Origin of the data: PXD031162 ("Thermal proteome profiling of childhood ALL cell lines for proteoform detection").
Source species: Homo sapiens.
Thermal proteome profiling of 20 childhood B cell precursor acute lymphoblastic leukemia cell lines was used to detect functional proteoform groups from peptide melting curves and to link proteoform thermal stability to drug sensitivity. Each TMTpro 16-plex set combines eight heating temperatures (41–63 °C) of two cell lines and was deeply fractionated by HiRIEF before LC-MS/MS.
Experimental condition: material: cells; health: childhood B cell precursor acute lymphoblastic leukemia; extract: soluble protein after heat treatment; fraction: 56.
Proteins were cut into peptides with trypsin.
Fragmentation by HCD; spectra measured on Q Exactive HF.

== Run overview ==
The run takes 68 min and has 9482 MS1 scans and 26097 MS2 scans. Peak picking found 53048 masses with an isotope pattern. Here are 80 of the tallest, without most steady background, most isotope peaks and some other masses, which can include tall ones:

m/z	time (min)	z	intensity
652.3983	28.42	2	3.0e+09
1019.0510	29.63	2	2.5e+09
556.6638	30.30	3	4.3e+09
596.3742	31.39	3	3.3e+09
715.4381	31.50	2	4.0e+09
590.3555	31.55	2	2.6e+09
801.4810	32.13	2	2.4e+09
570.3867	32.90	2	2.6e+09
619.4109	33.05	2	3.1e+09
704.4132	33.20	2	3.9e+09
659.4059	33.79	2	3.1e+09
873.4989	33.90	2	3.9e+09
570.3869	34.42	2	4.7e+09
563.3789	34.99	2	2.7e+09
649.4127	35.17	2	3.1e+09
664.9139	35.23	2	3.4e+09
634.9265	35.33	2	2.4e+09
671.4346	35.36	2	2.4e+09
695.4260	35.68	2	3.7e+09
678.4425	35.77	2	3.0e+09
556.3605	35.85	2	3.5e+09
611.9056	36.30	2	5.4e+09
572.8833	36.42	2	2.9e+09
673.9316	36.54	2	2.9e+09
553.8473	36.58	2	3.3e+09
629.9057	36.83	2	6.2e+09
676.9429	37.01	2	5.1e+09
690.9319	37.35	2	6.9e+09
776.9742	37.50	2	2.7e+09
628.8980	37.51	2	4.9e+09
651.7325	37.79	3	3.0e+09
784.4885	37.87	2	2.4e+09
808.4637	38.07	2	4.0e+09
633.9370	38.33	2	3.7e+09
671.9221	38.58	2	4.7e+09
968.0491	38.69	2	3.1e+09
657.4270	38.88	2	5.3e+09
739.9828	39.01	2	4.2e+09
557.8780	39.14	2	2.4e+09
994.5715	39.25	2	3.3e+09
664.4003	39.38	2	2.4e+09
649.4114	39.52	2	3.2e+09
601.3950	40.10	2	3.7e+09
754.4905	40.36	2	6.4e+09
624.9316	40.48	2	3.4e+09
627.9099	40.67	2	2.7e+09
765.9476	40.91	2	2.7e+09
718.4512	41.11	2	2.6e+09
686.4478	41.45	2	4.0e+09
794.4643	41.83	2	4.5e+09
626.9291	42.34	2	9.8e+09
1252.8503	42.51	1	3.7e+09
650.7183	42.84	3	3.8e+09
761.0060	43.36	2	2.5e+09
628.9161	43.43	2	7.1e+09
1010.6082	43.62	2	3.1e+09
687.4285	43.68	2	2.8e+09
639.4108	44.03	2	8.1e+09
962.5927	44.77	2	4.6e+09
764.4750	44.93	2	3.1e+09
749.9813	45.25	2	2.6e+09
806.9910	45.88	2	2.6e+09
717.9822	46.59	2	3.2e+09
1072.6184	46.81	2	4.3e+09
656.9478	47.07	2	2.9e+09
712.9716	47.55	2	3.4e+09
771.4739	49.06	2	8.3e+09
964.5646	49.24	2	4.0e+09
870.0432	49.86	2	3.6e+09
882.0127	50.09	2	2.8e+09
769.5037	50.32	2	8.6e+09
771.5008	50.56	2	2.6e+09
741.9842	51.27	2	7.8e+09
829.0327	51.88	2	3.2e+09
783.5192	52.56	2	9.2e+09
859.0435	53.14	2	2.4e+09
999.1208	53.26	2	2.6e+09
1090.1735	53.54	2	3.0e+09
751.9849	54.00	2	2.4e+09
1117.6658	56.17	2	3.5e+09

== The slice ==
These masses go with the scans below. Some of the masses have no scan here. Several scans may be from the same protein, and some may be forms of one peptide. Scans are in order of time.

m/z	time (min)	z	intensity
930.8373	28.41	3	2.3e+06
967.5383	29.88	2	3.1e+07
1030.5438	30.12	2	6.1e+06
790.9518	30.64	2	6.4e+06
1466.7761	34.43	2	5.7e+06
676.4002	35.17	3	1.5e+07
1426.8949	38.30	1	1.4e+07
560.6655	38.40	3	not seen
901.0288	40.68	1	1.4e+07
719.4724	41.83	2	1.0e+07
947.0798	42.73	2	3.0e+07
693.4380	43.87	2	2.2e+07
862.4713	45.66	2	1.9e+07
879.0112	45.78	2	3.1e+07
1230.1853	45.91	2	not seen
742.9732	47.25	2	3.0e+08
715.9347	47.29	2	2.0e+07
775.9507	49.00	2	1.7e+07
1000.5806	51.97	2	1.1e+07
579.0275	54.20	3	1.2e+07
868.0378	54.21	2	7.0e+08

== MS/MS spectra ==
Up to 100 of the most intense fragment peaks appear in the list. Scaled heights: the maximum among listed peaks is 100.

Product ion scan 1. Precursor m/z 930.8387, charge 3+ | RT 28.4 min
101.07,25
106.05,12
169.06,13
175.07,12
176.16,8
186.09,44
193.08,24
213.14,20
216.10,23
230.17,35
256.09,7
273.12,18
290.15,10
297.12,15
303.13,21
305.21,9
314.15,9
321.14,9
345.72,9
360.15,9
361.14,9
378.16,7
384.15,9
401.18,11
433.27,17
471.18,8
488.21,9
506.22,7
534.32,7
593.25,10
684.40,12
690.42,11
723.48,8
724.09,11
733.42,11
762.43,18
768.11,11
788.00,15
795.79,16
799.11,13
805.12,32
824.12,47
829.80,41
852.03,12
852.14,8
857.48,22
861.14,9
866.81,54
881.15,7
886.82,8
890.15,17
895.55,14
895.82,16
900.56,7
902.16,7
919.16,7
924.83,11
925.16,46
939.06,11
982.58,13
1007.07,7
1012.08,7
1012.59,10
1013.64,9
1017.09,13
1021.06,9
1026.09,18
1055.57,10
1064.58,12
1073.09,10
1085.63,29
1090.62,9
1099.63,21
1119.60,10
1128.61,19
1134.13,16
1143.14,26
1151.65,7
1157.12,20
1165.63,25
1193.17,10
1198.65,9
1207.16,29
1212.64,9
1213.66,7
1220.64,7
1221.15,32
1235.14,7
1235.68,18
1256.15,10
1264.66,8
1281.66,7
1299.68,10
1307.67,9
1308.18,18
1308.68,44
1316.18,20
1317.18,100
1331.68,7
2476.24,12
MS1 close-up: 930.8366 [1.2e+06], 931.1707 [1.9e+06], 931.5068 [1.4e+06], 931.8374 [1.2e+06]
Best hit: (+304.21)-QTRPILK(+304.21)EQSSSSFSQGQSS
Est. probability: 99%
From: Keratin, type I cytoskeletal 16 (KRT16, P08779) (or a close relative), a common contaminant
Assigned peaks: precursor-NH3(3+) at 925.16 | b16(2+) at 1207.16 | b15(2+) at 1143.14 | immonium Q at 101.07 | y2 at 193.08 | b14(2+) at 1099.63 | y3-H2O at 303.13 | b17(2+) at 1235.68 | internal-SQG at 273.12 | b13(2+) at 1026.09 | b1 at 433.27 | b15-H2O(2+) at 1134.13 | b8(2+) at 788.00 | b10(2+) at 895.55 | b12(2+) at 982.58 | b13-H2O(2+) at 1017.09 | y2-H2O at 175.07 | b9(2+) at 852.03 | y1 at 106.05 | b11(2+) at 939.06 | b3 at 690.42 | precursor-H2O(3+) at 924.83 | internal-SQGQ at 401.18 | y6 at 593.25 | y5-H2O at 488.21 | b3(2+) at 345.72 | intact tag at 305.21 | b14-H2O(2+) at 1090.62 | y4-NH3 at 361.14 | b16-NH3(2+) at 1198.65 | y4-H2O at 360.15 | y3 at 321.14 | b6 at 1013.64 | internal-QGQ at 314.15 | b7(2+) at 723.48 | b2 at 534.32 | b5 at 900.56 | y4 at 378.16 | y5 at 506.22

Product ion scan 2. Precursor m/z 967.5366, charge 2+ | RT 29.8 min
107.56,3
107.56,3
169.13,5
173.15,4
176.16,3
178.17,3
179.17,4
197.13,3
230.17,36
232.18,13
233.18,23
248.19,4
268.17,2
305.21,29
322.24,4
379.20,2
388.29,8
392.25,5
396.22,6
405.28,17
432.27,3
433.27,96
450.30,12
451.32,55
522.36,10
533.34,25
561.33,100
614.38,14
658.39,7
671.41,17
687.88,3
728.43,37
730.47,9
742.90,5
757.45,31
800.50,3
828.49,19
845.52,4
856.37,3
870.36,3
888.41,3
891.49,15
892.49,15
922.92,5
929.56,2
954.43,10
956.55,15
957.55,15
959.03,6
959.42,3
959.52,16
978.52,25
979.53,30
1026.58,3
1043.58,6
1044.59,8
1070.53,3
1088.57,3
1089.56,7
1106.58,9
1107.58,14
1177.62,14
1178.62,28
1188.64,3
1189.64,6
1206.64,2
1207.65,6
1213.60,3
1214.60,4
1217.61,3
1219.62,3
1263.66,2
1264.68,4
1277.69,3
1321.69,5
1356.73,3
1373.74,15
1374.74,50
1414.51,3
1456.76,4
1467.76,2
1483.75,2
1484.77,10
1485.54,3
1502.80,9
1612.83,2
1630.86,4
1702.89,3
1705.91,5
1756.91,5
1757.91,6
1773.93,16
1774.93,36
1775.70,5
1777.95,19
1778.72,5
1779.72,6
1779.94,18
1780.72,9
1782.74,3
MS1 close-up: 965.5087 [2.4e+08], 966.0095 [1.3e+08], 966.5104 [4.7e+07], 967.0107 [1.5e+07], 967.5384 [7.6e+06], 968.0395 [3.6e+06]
Best hit: (+304.21)-QQPVAQSYGGYK(+304.21)
Est. probability: 99%
From: LIM and SH3 domain protein 1 (LASP1, Q14847)
Assigned peaks: b2 at 561.33 | b1 at 433.27 | y1 at 451.32 | y4 at 728.43 | b4 at 757.45 | y6+i at 979.53 | intact tag at 305.21 | y6 at 978.52 | a2 at 533.34 | b5 at 828.49 | y3 at 671.41 | a1 at 405.28 | b6+i at 957.55 | b6 at 956.55 | y5+i at 892.49 | y10 at 1373.74 | y5 at 891.49 | y8 at 1177.62 | y2 at 614.38 | y11-NH3 at 1484.77 | y7 at 1106.58 | b3 at 658.39 | y7-NH3 at 1089.56 | b7 at 1043.58 | precursor-NH3(2+) at 959.03 | internal-QPVA at 396.22 | internal-PV-CO at 169.13 | a5 at 800.50 | internal-PV at 197.13 | y7-H2O at 1088.57 | b8-H2O at 1188.64 | internal-PVA at 268.17 | b8 at 1206.64 | b11 at 1483.75 | b9 at 1263.66

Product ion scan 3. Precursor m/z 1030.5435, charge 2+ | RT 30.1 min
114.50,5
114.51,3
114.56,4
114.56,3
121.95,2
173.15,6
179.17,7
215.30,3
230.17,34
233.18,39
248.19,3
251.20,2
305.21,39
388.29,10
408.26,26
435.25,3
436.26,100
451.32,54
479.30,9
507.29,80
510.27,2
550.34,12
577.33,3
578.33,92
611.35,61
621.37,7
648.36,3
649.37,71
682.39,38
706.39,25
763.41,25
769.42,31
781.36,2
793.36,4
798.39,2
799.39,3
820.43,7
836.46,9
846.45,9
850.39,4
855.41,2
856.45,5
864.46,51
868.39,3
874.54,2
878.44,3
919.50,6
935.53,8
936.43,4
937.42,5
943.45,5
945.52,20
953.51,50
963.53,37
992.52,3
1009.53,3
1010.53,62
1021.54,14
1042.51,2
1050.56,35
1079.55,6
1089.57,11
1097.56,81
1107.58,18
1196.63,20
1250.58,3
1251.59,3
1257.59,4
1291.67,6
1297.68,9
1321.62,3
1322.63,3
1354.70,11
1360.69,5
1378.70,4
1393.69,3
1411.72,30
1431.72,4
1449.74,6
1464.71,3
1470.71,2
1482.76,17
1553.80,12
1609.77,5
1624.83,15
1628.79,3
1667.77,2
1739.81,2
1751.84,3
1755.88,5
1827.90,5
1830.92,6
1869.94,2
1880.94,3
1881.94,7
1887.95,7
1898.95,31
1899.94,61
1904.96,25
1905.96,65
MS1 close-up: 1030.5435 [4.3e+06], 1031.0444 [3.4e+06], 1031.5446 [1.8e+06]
Best hit: (+304.21)-MAAAGGTVSGPSSAC(+57.02)K(+304.21)
Est. probability: 99%
From: E3 ubiquitin-protein ligase HECTD1 (HECTD1, Q9ULT8)
Assigned peaks: b1 at 436.26 | b3 at 578.33 | y8 at 1097.56 | b2 at 507.29 | b4 at 649.37 | y7 at 1010.53 | y2 at 611.35 | y1 at 451.32 | b7 at 864.46 | y6 at 953.51 | intact tag at 305.21 | y3 at 682.39 | b8 at 963.53 | b9 at 1050.56 | y4 at 769.42 | y12 at 1411.72 | a1 at 408.26 | b6 at 763.41 | b5 at 706.39 | y9 at 1196.63 | b8-H2O at 945.52 | b10 at 1107.58 | y13 at 1482.76 | y15 at 1624.83 | precursor-H2O(2+) at 1021.54 | y14 at 1553.80 | a3 at 550.34 | y11 at 1354.70 | b10-H2O at 1089.57 | a2 at 479.30 | b7-H2O at 846.45 | a7 at 836.46 | y10 at 1297.68 | a8 at 935.53 | a4 at 621.37 | y8-H2O at 1079.55 | b12 at 1291.67 | b14 at 1449.74 | b15 at 1609.77 | b13-H2O at 1360.69 | y5 at 856.45 | b14-H2O at 1431.72 | b13 at 1378.70 | y7-H2O at 992.52

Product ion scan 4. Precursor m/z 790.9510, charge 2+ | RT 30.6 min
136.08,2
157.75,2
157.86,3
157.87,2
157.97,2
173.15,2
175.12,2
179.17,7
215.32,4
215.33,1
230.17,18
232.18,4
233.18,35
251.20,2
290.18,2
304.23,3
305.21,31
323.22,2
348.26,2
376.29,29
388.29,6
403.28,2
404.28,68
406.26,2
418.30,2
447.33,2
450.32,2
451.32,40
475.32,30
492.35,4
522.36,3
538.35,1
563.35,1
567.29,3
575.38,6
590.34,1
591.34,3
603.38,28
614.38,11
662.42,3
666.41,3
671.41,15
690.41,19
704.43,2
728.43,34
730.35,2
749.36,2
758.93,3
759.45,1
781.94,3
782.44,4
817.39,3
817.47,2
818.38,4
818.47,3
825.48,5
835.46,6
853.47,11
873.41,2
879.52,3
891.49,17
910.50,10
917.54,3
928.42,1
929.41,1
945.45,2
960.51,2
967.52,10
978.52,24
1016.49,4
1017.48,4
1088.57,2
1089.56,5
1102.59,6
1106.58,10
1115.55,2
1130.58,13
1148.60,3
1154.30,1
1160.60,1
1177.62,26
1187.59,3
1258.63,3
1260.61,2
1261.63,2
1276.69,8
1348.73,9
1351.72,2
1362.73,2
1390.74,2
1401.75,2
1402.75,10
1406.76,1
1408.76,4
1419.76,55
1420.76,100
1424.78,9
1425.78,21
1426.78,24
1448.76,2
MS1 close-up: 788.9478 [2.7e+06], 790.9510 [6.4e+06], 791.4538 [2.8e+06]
Against scan 2, the neutral mass is about 353.17 Da lighter. Recurring here: scan 2's y1, y2, y3, y4, y5, y6, y7 and y8. Shifted by that mass: that scan's b4 to 404.28 (b1 here), b5 to 475.32 (b2 here), b6 to 603.38 (b3 here), b7 to 690.41 (b4 here), b8 to 853.47 (b5 here).
Best hit: (+304.21)-VAQSYGGYK(+304.21)
Est. probability: 99%
From: LIM and SH3 domain protein 1 (LASP1, Q14847)
Assigned peaks: b1 at 404.28 | y1 at 451.32 | y4 at 728.43 | intact tag at 305.21 | b2 at 475.32 | a1 at 376.29 | b3 at 603.38 | y8 at 1177.62 | y6 at 978.52 | b4 at 690.41 | y5 at 891.49 | y3 at 671.41 | b8 at 1130.58 | b5 at 853.47 | y2 at 614.38 | b6 at 910.50 | y7 at 1106.58 | b7 at 967.52 | a8 at 1102.59 | a3 at 575.38 | b5-H2O at 835.46 | y7-NH3 at 1089.56 | a5 at 825.48 | precursor-NH3(2+) at 782.44 | a4 at 662.42 | precursor-H2O(2+) at 781.94 | y7-H2O at 1088.57 | immonium Y at 136.08 | y6-H2O at 960.51 | a2 at 447.33 | y8-NH3 at 1160.60

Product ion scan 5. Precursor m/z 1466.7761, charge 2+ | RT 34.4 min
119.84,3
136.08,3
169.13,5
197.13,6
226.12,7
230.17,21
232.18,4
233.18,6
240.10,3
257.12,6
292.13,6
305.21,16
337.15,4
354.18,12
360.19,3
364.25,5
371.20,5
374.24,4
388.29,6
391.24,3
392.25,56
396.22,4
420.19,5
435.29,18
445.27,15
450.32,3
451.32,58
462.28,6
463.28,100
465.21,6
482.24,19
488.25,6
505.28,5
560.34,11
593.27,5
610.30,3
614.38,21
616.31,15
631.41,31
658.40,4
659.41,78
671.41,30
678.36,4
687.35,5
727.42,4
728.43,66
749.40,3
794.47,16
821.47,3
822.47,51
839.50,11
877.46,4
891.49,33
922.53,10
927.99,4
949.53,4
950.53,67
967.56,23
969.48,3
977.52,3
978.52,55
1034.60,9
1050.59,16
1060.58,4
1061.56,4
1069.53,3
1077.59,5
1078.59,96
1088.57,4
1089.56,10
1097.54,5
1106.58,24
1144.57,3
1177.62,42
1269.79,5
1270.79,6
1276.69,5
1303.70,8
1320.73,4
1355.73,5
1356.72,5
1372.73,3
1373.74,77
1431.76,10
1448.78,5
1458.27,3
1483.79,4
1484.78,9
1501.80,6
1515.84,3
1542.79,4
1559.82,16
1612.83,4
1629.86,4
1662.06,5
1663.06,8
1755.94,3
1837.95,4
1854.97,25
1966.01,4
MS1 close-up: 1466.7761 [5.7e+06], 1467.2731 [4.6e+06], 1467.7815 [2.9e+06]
Against scan 2, this peptide measures about 998.48 Da heavier. Recurring here: that scan's y2, y3, y4, y5, y6, y7, y8 and y10. Moved by the same mass: scan 2's b1 to 1431.76 (b10 here), b2 to 1559.82 (b11 here), b4 to 1755.94 (b13 here).
Best hit: (+304.21)-SAPVYQQPQQQPVAQSYGGYK(+304.21)
Est. probability: 99%
From: LIM and SH3 domain protein 1 (LASP1, Q14847)
Assigned peaks: b2 at 463.28 | b7 at 1078.59 | b4 at 659.41 | y10 at 1373.74 | b6 at 950.53 | y4 at 728.43 | y1 at 451.32 | b1 at 392.25 | y6 at 978.52 | b5 at 822.47 | y8 at 1177.62 | y5 at 891.49 | a4 at 631.41 | y3 at 671.41 | y14 at 1854.97 | y7 at 1106.58 | y2 at 614.38 | internal-QQPQ at 482.24 | a2 at 435.29 | b11 at 1559.82 | a5 at 794.47 | a7 at 1050.59 | intact tag at 305.21 | internal-PVYQQ at 616.31 | b2-H2O at 445.27 | internal-QQP at 354.18 | b3 at 560.34 | b10 at 1431.76 | y7-NH3 at 1089.56 | a6 at 922.53 | y11-NH3 at 1484.78 | b9 at 1303.70 | internal-QP at 226.12 | y11 at 1501.80 | internal-PVYQ at 488.25 | internal-YQ at 292.13 | internal-PV at 197.13 | internal-QQ at 257.12 | a1 at 364.25 | internal-PV-CO at 169.13 | y9 at 1276.69 | y10-NH3 at 1356.72 | internal-YQQ at 420.19 | y10-H2O at 1355.73 | y14-NH3 at 1837.95 | y11-H2O at 1483.79 | internal-QPVA at 396.22 | y7-H2O at 1088.57 | internal-PQQQPV at 678.36 | y12 at 1629.86 | b7-NH3 at 1061.56 | b7-H2O at 1060.58 | y12-NH3 at 1612.83 | y14(2+) at 927.99 | b11-NH3 at 1542.79 | y15-NH3 at 1966.01 | precursor-NH3(2+) at 1458.27 | internal-PVY at 360.19 | immonium Y at 136.08 | b13 at 1755.94

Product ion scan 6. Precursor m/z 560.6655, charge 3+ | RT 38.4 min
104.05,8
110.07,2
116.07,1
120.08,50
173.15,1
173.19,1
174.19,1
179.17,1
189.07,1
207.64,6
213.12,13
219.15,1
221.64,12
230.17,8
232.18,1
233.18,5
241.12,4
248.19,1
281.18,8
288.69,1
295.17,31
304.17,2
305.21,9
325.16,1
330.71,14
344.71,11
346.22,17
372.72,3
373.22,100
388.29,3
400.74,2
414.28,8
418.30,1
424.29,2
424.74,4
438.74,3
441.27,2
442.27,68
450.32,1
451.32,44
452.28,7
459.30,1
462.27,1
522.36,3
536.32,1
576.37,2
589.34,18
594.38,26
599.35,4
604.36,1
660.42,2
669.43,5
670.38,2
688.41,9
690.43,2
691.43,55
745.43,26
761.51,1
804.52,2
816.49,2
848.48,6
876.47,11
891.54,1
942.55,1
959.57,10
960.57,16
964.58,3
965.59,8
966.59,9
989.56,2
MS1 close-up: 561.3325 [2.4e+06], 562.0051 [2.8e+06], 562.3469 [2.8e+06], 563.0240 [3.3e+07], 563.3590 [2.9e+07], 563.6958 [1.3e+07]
Best hit: (+304.21)-HFVGMLPE(+14.02)K(+304.21)
Est. probability: 90%
From: Destrin (DSTN, P60981)
Assigned peaks: b4(2+) at 373.22 | b1 at 442.27 | y3 at 691.43 | immonium F at 120.08 | y1 at 451.32 | b2(2+) at 295.17 | y2 at 594.38 | b4 at 745.43 | b2 at 589.34 | y3(2+) at 346.22 | internal-PE(+14.02)-CO at 213.12 | b1(2+) at 221.64 | b5 at 876.47 | b3(2+) at 344.71 | intact tag at 305.21 | b3 at 688.41 | a1 at 414.28 | immonium M at 104.05 | a5 at 848.48 | internal-PE(+14.02) at 241.12 | b5(2+) at 438.74 | internal-FVG at 304.17 | a3 at 660.42 | immonium H at 110.07 | b6 at 989.56 | y4 at 804.52 | y2-H2O at 576.37 | internal-GM at 189.07 | y2-H2O(2+) at 288.69

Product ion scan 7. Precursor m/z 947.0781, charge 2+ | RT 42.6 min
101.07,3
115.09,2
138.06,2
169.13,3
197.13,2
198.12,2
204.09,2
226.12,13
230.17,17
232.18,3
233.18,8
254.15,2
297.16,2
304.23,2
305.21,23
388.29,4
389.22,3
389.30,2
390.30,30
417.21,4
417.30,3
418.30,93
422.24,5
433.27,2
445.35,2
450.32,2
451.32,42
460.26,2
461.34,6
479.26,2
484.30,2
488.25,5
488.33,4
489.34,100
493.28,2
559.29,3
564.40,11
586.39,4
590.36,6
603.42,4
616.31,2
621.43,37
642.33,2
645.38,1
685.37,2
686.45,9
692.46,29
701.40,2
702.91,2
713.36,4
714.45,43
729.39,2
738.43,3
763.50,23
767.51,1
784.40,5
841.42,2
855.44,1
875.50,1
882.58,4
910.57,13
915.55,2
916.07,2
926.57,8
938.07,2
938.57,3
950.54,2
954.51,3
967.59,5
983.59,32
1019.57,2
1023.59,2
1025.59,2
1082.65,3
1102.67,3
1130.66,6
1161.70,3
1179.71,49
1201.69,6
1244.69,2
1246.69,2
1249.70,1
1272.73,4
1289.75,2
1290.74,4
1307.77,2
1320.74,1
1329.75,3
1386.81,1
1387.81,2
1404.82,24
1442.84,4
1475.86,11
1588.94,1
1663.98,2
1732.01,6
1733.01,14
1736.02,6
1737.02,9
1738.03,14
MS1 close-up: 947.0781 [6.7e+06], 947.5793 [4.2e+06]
Best hit: (+304.21)-IAPQPVGYAAGLK(+304.21)
Est. probability: 99%
From: Protein PRRC1 (PRRC1, Q96M27)
Assigned peaks: b2 at 489.34 | b1 at 418.30 | y9 at 1179.71 | b4 at 714.45 | y1 at 451.32 | y3 at 621.43 | y7 at 983.59 | a1 at 390.30 | y4 at 692.46 | y11 at 1404.82 | intact tag at 305.21 | y5 at 763.50 | b6 at 910.57 | internal-PQ at 226.12 | y12 at 1475.86 | y2 at 564.40 | a4 at 686.45 | y6 at 926.57 | b8 at 1130.66 | b9 at 1201.69 | y9(2+) at 590.36 | a2 at 461.34 | b7 at 967.59 | internal-PQPV at 422.24 | internal-PVGYA at 488.25 | b10 at 1272.73 | a6 at 882.58 | internal-PVGY at 417.21 | y10-NH3 at 1290.74 | b3 at 586.39 | y3-H2O at 603.42 | b12 at 1442.84 | y8 at 1082.65 | immonium Q at 101.07 | internal-PVGYAA at 559.29 | y12(2+) at 738.43 | precursor-NH3(2+) at 938.57 | internal-PV-CO at 169.13 | b11 at 1329.75 | internal-PQPVGY at 642.33 | internal-PVG at 254.15 | y11(2+) at 702.91 | y10 at 1307.77 | internal-PQ-CO at 198.12 | internal-PQPVG at 479.26 | internal-APQ at 297.16 | internal-PV at 197.13 | precursor-H2O(2+) at 938.07

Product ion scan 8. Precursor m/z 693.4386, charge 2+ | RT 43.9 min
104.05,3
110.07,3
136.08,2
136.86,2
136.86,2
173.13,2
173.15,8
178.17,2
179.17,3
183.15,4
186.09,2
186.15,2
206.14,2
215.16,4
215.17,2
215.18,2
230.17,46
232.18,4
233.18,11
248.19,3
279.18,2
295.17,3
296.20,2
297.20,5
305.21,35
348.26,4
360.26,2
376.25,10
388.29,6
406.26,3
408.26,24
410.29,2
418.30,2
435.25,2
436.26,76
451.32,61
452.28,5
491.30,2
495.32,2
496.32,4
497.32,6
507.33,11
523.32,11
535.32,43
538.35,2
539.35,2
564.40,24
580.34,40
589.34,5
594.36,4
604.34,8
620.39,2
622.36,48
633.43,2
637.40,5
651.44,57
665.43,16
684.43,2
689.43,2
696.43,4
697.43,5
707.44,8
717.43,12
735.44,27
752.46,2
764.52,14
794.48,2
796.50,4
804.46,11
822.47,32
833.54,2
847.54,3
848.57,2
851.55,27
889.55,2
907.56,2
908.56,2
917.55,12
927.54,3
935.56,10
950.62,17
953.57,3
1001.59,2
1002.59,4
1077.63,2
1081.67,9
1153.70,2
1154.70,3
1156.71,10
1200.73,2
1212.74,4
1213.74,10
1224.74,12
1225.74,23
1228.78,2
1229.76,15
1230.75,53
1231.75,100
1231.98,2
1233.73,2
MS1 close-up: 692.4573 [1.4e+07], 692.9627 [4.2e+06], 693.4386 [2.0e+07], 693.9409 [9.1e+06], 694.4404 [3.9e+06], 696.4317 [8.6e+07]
Best hit: (+304.21)-MVSISLK(+304.21)
Est. probability: 99%
From: Actin-related protein 2/3 complex subunit 2 (ARPC2, O15144)
Assigned peaks: b1 at 436.26 | y1 at 451.32 | y3 at 651.44 | b3 at 622.36 | b2 at 535.32 | intact tag at 305.21 | b5 at 822.47 | b4 at 735.44 | y5 at 851.55 | y2 at 564.40 | a1 at 408.26 | y6 at 950.62 | y4 at 764.52 | b4-H2O at 717.43 | b6-H2O at 917.55 | b5-H2O at 804.46 | a2 at 507.33 | b6 at 935.56 | a4 at 707.44 | b3-H2O at 604.34 | a3 at 594.36 | immonium M at 104.05 | y5-H2O at 833.54 | precursor-H2O(2+) at 684.43 | a5 at 794.48 | y3-H2O at 633.43 | a6 at 907.56

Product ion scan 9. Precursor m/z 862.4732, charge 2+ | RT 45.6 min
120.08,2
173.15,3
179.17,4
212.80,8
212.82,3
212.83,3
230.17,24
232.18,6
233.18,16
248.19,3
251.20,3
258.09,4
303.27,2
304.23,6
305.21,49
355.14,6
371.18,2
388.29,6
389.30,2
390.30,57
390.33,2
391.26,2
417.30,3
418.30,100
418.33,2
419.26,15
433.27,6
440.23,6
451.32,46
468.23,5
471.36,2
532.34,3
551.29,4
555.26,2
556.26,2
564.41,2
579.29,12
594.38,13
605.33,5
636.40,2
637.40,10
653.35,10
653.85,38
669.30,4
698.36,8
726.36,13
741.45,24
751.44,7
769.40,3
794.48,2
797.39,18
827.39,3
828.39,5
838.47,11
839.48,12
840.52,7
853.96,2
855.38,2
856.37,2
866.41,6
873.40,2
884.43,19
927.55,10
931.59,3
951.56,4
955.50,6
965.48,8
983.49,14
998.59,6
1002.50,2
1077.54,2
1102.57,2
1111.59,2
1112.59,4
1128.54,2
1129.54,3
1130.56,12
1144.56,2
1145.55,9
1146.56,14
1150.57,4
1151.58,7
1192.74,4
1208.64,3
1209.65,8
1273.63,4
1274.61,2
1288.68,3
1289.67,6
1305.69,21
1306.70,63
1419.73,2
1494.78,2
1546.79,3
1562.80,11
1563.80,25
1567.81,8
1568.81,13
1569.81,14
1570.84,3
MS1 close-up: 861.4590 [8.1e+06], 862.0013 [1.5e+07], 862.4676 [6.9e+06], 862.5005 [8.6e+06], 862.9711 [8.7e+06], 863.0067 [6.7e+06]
Best hit: (+304.21)-NC(+57.02)FASVFE(+14.02)K(+304.21)
Est. probability: 90%
From: Actin-related protein 2/3 complex subunit 2 (ARPC2, O15144)
Assigned peaks: intact tag at 305.21 | y1 at 451.32 | y3 at 741.45 | y8 at 1305.69 | b5 at 884.43 | b4 at 797.39 | b1 at 419.26 | b6 at 983.49 | b3 at 726.36 | y2 at 594.38 | b2 at 579.29 | b7 at 1130.56 | y5 at 927.55 | b6-H2O at 965.48 | a3 at 698.36 | y4 at 840.52 | y6 at 998.59 | b5-H2O at 866.41 | a6 at 955.50 | a2 at 551.29 | b8 at 1273.63 | a4 at 769.40 | a1 at 391.26 | precursor-NH3(2+) at 853.96 | a7 at 1102.57 | immonium F at 120.08

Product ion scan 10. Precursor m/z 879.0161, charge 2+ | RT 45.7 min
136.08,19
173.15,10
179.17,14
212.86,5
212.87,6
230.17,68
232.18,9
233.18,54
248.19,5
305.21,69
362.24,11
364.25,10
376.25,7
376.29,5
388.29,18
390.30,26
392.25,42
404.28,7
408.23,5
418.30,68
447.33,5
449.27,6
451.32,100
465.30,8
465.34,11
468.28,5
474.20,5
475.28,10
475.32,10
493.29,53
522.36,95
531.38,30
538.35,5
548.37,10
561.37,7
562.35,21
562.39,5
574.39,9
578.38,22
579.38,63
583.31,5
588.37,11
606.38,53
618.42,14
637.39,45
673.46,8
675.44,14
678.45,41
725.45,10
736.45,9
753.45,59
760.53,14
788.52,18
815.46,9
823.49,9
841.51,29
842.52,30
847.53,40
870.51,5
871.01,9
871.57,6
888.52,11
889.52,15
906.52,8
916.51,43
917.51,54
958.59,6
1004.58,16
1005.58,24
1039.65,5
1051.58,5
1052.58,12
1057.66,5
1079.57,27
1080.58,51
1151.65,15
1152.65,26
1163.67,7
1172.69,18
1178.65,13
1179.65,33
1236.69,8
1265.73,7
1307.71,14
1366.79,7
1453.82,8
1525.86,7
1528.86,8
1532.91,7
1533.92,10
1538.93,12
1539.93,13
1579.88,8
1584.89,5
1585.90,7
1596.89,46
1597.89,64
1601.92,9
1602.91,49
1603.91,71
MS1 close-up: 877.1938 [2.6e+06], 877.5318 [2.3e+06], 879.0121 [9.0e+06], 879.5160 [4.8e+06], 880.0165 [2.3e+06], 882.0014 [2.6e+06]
Best hit: (+304.21)-STIFYYVQK(+304.21)
Est. probability: 99%
From: E3 ubiquitin-protein ligase HECTD1 (HECTD1, Q9ULT8)
Assigned peaks: y1 at 451.32 | intact tag at 305.21 | y2 at 579.38 | b4 at 753.45 | b3 at 606.38 | b2 at 493.29 | b5 at 916.51 | b1 at 392.25 | y3 at 678.45 | y4+i at 842.52 | y4 at 841.51 | b6 at 1079.57 | a3 at 578.38 | y2-NH3 at 562.35 | immonium Y at 136.08 | y5 at 1004.58 | y6 at 1151.65 | b7 at 1178.65 | a5 at 888.52 | b3-H2O at 588.37 | a4 at 725.45 | b2-H2O at 475.28 | a1 at 364.25 | a2 at 465.30 | y2-H2O at 561.37 | a6 at 1051.58 | internal-FYY at 474.20

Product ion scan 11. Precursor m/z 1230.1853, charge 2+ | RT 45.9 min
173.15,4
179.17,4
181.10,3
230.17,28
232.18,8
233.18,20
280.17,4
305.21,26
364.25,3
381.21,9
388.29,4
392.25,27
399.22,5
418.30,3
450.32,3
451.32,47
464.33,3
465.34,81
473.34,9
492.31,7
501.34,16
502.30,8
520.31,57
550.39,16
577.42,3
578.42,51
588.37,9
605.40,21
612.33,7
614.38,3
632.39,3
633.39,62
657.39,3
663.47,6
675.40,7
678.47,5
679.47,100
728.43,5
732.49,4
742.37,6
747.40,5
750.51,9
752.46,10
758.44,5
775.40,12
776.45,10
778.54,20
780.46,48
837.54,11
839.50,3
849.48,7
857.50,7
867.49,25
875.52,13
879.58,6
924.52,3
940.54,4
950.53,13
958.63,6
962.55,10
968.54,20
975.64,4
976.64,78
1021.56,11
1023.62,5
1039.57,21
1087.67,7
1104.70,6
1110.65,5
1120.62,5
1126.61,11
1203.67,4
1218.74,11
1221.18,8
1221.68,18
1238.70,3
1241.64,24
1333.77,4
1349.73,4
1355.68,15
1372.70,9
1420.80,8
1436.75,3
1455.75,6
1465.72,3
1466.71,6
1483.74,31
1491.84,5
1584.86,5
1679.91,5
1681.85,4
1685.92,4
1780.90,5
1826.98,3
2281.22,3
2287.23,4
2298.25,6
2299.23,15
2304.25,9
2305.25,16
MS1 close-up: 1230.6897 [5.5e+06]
Best hit: (+304.21)-PVSSTVSGTTQSWSSLVK(+304.21)
Est. probability: 99%
From: E3 ubiquitin-protein ligase HECTD1 (HECTD1, Q9ULT8)
Assigned peaks: y1 at 451.32 | intact tag at 305.21 | b10 at 1221.68 | y2 at 550.39 | b2 at 501.34 | b6 at 875.52 | y5 at 837.54 | b5 at 776.45 | b7 at 962.55 | a2 at 473.34 | b3 at 588.37 | y4 at 750.51 | precursor-H2O(2+) at 1221.18 | b6-H2O at 857.50 | b4 at 675.40 | y3 at 663.47 | y7 at 1110.65 | b9 at 1120.62 | y12 at 1584.86 | b5-H2O at 758.44 | y6 at 1023.62 | b11 at 1349.73 | y4-H2O at 732.49 | b10-H2O at 1203.67 | b12 at 1436.75 | y8 at 1238.70 | b4-H2O at 657.39

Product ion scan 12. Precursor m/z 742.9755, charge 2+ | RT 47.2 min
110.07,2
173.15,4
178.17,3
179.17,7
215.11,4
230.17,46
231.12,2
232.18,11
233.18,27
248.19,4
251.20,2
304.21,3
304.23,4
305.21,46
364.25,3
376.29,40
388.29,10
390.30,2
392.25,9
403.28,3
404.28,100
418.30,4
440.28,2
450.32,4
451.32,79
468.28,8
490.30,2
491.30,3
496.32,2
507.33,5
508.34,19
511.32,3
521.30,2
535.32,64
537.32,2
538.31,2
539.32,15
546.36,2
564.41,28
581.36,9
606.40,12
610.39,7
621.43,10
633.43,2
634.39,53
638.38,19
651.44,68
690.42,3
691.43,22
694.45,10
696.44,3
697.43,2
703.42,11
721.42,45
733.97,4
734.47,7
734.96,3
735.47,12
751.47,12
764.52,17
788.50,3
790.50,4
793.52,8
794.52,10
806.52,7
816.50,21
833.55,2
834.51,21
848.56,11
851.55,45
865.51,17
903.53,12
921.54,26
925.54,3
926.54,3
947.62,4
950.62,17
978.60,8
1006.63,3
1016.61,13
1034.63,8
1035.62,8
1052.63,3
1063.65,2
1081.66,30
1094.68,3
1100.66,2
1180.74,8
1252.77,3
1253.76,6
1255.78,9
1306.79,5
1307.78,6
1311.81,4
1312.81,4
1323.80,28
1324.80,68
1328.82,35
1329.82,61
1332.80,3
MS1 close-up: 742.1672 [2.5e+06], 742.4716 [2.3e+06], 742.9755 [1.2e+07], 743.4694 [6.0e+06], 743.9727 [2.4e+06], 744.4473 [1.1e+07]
Relative to scan 8, the neutral mass is about 99.07 Da heavier. Shared peaks include that scan's y1, y2, y3, y4, y5 and y6. Shifted by that mass: scan 8's b1 to 535.32 (b2 here), b2 to 634.39 (b3 here), b3 to 721.42 (b4 here), b4 to 834.51 (b5 here), b5 to 921.54 (b6 here).
Best hit: (+304.21)-VMVSISLK(+304.21)
Est. probability: 99%
From: Actin-related protein 2/3 complex subunit 2 (ARPC2, O15144)
Assigned peaks: b1 at 404.28 | y1 at 451.32 | y3 at 651.44 | b2 at 535.32 | b3 at 634.39 | intact tag at 305.21 | y5 at 851.55 | b4 at 721.42 | a1 at 376.29 | y7 at 1081.66 | y2 at 564.41 | b6 at 921.54 | b5-H2O at 816.50 | b5 at 834.51 | y6 at 950.62 | y4 at 764.52 | b7-H2O at 1016.61 | a3 at 606.40 | b6-H2O at 903.53 | b4-H2O at 703.42 | b7+i at 1035.62 | b7 at 1034.63 | a5 at 806.52 | precursor-H2O(2+)+i at 734.47 | a2 at 507.33 | precursor-H2O(2+) at 733.97 | a7 at 1006.63 | internal-MV at 231.12 | y5-H2O at 833.55 | y7-H2O at 1063.65 | y3-H2O at 633.43

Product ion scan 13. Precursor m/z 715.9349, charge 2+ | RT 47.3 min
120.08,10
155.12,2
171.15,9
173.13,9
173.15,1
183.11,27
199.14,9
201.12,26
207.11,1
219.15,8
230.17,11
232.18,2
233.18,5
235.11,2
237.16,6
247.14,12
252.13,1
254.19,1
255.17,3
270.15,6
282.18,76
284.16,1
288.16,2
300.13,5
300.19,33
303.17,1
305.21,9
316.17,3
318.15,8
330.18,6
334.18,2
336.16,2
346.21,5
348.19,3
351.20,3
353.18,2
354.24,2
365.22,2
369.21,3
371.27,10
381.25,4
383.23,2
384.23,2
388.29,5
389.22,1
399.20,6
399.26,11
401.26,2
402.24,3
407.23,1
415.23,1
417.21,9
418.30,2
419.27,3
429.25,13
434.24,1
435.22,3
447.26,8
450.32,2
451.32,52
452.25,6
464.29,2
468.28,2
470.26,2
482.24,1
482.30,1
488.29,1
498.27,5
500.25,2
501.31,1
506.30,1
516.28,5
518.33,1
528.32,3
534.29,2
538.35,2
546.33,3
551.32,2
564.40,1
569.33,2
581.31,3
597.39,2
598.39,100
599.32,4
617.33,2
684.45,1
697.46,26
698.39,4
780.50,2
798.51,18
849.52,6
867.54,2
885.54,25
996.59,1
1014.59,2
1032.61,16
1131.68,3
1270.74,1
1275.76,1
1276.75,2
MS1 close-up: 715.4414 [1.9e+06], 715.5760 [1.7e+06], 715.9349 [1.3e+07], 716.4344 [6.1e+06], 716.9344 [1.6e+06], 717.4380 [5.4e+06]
Best hit: VTVVFSTVFK(+304.21)
Est. probability: 99%
From: Actin-related protein 2/3 complex subunit 2 (ARPC2, O15144)
Assigned peaks: y2 at 598.39 | b3-H2O at 282.18 | y1 at 451.32 | b3 at 300.19 | b2-H2O at 183.11 | b2 at 201.12 | y3 at 697.46 | y5 at 885.54 | y4 at 798.51 | y6 at 1032.61 | internal-VF at 247.14 | b4 at 399.26 | a4 at 371.27 | immonium F at 120.08 | a2 at 173.13 | intact tag at 305.21 | internal-VV-CO at 171.15 | internal-VV at 199.14 | internal-VF-CO at 219.15 | internal-TVVF at 447.26 | internal-FST-H2O at 318.15 | internal-STV-H2O at 270.15 | internal-TVF-H2O at 330.18 | internal-VVF at 346.21 | b4-H2O at 381.25 | internal-VFS-H2O at 316.17 | b5-H2O at 528.32 | y7 at 1131.68 | internal-TVF at 348.19 | internal-VFST at 435.22 | b5 at 546.33 | internal-VFS at 334.18 | internal-FS at 235.11 | y4-H2O at 780.50 | y5-H2O at 867.54 | y6-H2O at 1014.59 | internal-STV at 288.16 | internal-FST at 336.16 | internal-FS-CO at 207.11 | a5 at 518.33

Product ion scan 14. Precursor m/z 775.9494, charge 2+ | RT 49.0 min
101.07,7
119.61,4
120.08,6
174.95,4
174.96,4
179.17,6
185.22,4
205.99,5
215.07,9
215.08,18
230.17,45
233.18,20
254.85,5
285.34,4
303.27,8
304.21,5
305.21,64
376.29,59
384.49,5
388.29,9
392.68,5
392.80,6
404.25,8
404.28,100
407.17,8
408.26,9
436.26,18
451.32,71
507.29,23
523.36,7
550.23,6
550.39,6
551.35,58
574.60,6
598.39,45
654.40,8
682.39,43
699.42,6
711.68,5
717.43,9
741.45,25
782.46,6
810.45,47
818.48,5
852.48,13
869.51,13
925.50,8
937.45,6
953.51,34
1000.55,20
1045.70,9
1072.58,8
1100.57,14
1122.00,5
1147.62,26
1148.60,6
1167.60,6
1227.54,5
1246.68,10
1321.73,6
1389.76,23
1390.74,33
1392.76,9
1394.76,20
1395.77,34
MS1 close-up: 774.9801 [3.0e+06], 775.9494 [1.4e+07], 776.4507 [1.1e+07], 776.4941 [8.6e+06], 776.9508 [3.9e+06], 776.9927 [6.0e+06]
Best hit: (+304.21)-VFMQE(+14.02)FK(+304.21)
Est. probability: 90%
From: Actin-related protein 2/3 complex subunit 2 (ARPC2, O15144)
Assigned peaks: b1 at 404.28 | y1 at 451.32 | intact tag at 305.21 | a1 at 376.29 | b2 at 551.35 | b4 at 810.45 | y2 at 598.39 | b3 at 682.39 | b5 at 953.51 | y6 at 1147.62 | y3 at 741.45 | y5 at 1000.55 | b6 at 1100.57 | y4-NH3 at 852.48 | y4 at 869.51 | internal-FMQ at 407.17 | a3 at 654.40 | a6 at 1072.58 | a2 at 523.36 | immonium Q at 101.07 | immonium F at 120.08 | a4 at 782.46 | internal-FMQE(+14.02) at 550.23

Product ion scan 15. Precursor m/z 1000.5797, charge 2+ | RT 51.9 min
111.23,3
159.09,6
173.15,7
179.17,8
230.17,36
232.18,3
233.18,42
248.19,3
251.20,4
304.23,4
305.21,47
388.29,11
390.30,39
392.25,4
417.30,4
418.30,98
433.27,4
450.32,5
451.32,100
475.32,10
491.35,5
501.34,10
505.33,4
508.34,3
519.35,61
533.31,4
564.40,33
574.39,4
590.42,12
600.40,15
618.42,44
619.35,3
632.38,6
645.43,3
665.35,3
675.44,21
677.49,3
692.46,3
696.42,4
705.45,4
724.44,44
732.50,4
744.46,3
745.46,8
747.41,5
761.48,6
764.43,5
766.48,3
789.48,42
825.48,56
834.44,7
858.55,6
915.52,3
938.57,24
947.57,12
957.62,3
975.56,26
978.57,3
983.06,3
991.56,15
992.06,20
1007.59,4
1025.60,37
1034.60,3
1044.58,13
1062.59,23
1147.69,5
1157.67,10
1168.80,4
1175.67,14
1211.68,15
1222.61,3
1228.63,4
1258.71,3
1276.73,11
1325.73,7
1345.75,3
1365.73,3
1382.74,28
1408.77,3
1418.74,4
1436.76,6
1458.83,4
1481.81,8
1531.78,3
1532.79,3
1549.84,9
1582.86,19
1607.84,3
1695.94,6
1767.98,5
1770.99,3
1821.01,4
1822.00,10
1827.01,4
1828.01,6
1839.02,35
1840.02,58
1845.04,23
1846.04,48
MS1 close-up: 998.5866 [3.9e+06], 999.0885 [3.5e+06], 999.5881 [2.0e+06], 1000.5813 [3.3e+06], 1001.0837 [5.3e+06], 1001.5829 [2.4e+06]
Best hit: (+304.21)-LTVGNWSLTC(+57.02)LK(+304.21)
Est. probability: 99%
From: E3 ubiquitin-protein ligase HECTD1 (HECTD1, Q9ULT8)
Assigned peaks: y1 at 451.32 | b1 at 418.30 | b2 at 519.35 | y4 at 825.48 | intact tag at 305.21 | b3 at 618.42 | y3 at 724.44 | b5 at 789.48 | a1 at 390.30 | y6 at 1025.60 | y2 at 564.40 | y9 at 1382.74 | b6 at 975.56 | y5 at 938.57 | b7 at 1062.59 | b4 at 675.44 | precursor-NH3(2+) at 992.06 | y11 at 1582.86 | b3-H2O at 600.40 | y7 at 1211.68 | b8 at 1175.67 | b7-H2O at 1044.58 | a6 at 947.57 | a3 at 590.42 | b9 at 1276.73 | b2-H2O at 501.34 | b8-H2O at 1157.67 | b11 at 1549.84 | y10 at 1481.81 | y8 at 1325.73 | a5 at 761.48 | b10 at 1436.76 | immonium W at 159.09 | a8 at 1147.69 | a2 at 491.35 | b10-H2O at 1418.74 | y6-H2O at 1007.59 | b9-H2O at 1258.71 | a7 at 1034.60 | a10 at 1408.77

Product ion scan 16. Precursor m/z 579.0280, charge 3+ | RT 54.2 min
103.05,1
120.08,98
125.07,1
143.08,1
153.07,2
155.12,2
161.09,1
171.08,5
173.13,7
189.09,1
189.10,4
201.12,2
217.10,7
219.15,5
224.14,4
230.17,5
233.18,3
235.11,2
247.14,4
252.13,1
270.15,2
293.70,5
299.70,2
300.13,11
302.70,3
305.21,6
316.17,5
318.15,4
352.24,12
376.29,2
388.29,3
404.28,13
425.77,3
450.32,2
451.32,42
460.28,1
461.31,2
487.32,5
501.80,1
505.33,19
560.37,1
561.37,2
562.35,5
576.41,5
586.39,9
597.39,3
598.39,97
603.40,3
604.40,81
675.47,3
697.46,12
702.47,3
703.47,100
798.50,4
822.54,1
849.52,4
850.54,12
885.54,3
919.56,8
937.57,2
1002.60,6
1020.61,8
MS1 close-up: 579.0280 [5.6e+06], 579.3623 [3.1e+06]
Relative to scan 13, this peptide measures about 304.21 Da heavier. The peaks in common include that scan's y1, y2, y3, y4 and y5. Shifted by that mass: that scan's b2 to 505.33, b3 to 604.40, b4 to 703.47, b5 to 850.54.
Best hit: (+304.21)-VTVVFSTVFK(+304.21)
Est. probability: 99%
From: Actin-related protein 2/3 complex subunit 2 (ARPC2, O15144)
Assigned peaks: b4 at 703.47 | immonium F at 120.08 | y2 at 598.39 | b3 at 604.40 | y1 at 451.32 | b2 at 505.33 | b1 at 404.28 | y3 at 697.46 | b5 at 850.54 | b3-H2O at 586.39 | b7-H2O at 1020.61 | b6-H2O at 919.56 | internal-FS-H2O at 217.10 | internal-TV-CO at 173.13 | intact tag at 305.21 | b2-H2O at 487.32 | internal-VF-CO at 219.15 | internal-ST-H2O at 171.08 | a3 at 576.41 | y4 at 798.50 | internal-VF at 247.14 | y5 at 885.54 | a4 at 675.47 | a1 at 376.29 | y2(2+) at 299.70 | b6 at 937.57 | internal-FS at 235.11 | internal-TV at 201.12 | internal-ST at 189.09 | a5 at 822.54 | internal-ST-CO at 161.09

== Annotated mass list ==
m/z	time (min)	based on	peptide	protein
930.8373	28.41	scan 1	(+304.21)-QTRPILK(+304.21)EQSSSSFSQGQSS	KRT16 (or a close relative), a contaminant
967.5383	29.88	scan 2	(+304.21)-QQPVAQSYGGYK(+304.21)	LASP1
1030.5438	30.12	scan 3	(+304.21)-MAAAGGTVSGPSSAC(+57.02)K(+304.21)	HECTD1
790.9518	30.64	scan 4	(+304.21)-VAQSYGGYK(+304.21)	LASP1
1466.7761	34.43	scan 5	(+304.21)-SAPVYQQPQQQPVAQSYGGYK(+304.21)	LASP1
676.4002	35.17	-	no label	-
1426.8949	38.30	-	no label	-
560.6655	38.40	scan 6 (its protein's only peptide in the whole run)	(+304.21)-HFVGMLPE(+14.02)K(+304.21)	DSTN (rests on one peptide)
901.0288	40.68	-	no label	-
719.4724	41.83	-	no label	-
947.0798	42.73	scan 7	(+304.21)-IAPQPVGYAAGLK(+304.21)	PRRC1
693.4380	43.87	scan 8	(+304.21)-MVSISLK(+304.21)	ARPC2
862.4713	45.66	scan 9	(+304.21)-NC(+57.02)FASVFE(+14.02)K(+304.21)	ARPC2
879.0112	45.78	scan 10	(+304.21)-STIFYYVQK(+304.21)	HECTD1
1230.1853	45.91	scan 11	(+304.21)-PVSSTVSGTTQSWSSLVK(+304.21)	HECTD1
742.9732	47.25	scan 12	(+304.21)-VMVSISLK(+304.21)	ARPC2
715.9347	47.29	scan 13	VTVVFSTVFK(+304.21)	ARPC2
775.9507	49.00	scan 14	(+304.21)-VFMQE(+14.02)FK(+304.21)	ARPC2
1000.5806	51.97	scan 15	(+304.21)-LTVGNWSLTC(+57.02)LK(+304.21)	HECTD1
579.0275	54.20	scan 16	(+304.21)-VTVVFSTVFK(+304.21)	ARPC2
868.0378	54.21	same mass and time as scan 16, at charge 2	(+304.21)-VTVVFSTVFK(+304.21)	ARPC2

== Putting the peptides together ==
- Scans 2, 4 and 5: 3 peptides of LIM and SH3 domain protein 1 (LASP1, Q14847). These scans cover residues 167-187 of its 261 residues.
- Scans 3, 10, 11 and 15: 4 peptides of E3 ubiquitin-protein ligase HECTD1 (HECTD1, Q9ULT8). These scans cover residues 240-255, 753-764, 1348-1365 and 1841-1849 of its 2610 residues.
- Scans 8, 9, 12, 13, 14 and 16: 5 peptides of Actin-related protein 2/3 complex subunit 2 (ARPC2, O15144). These scans cover residues 55-62, 119-127, 161-170 and 180-186 of its 300 residues.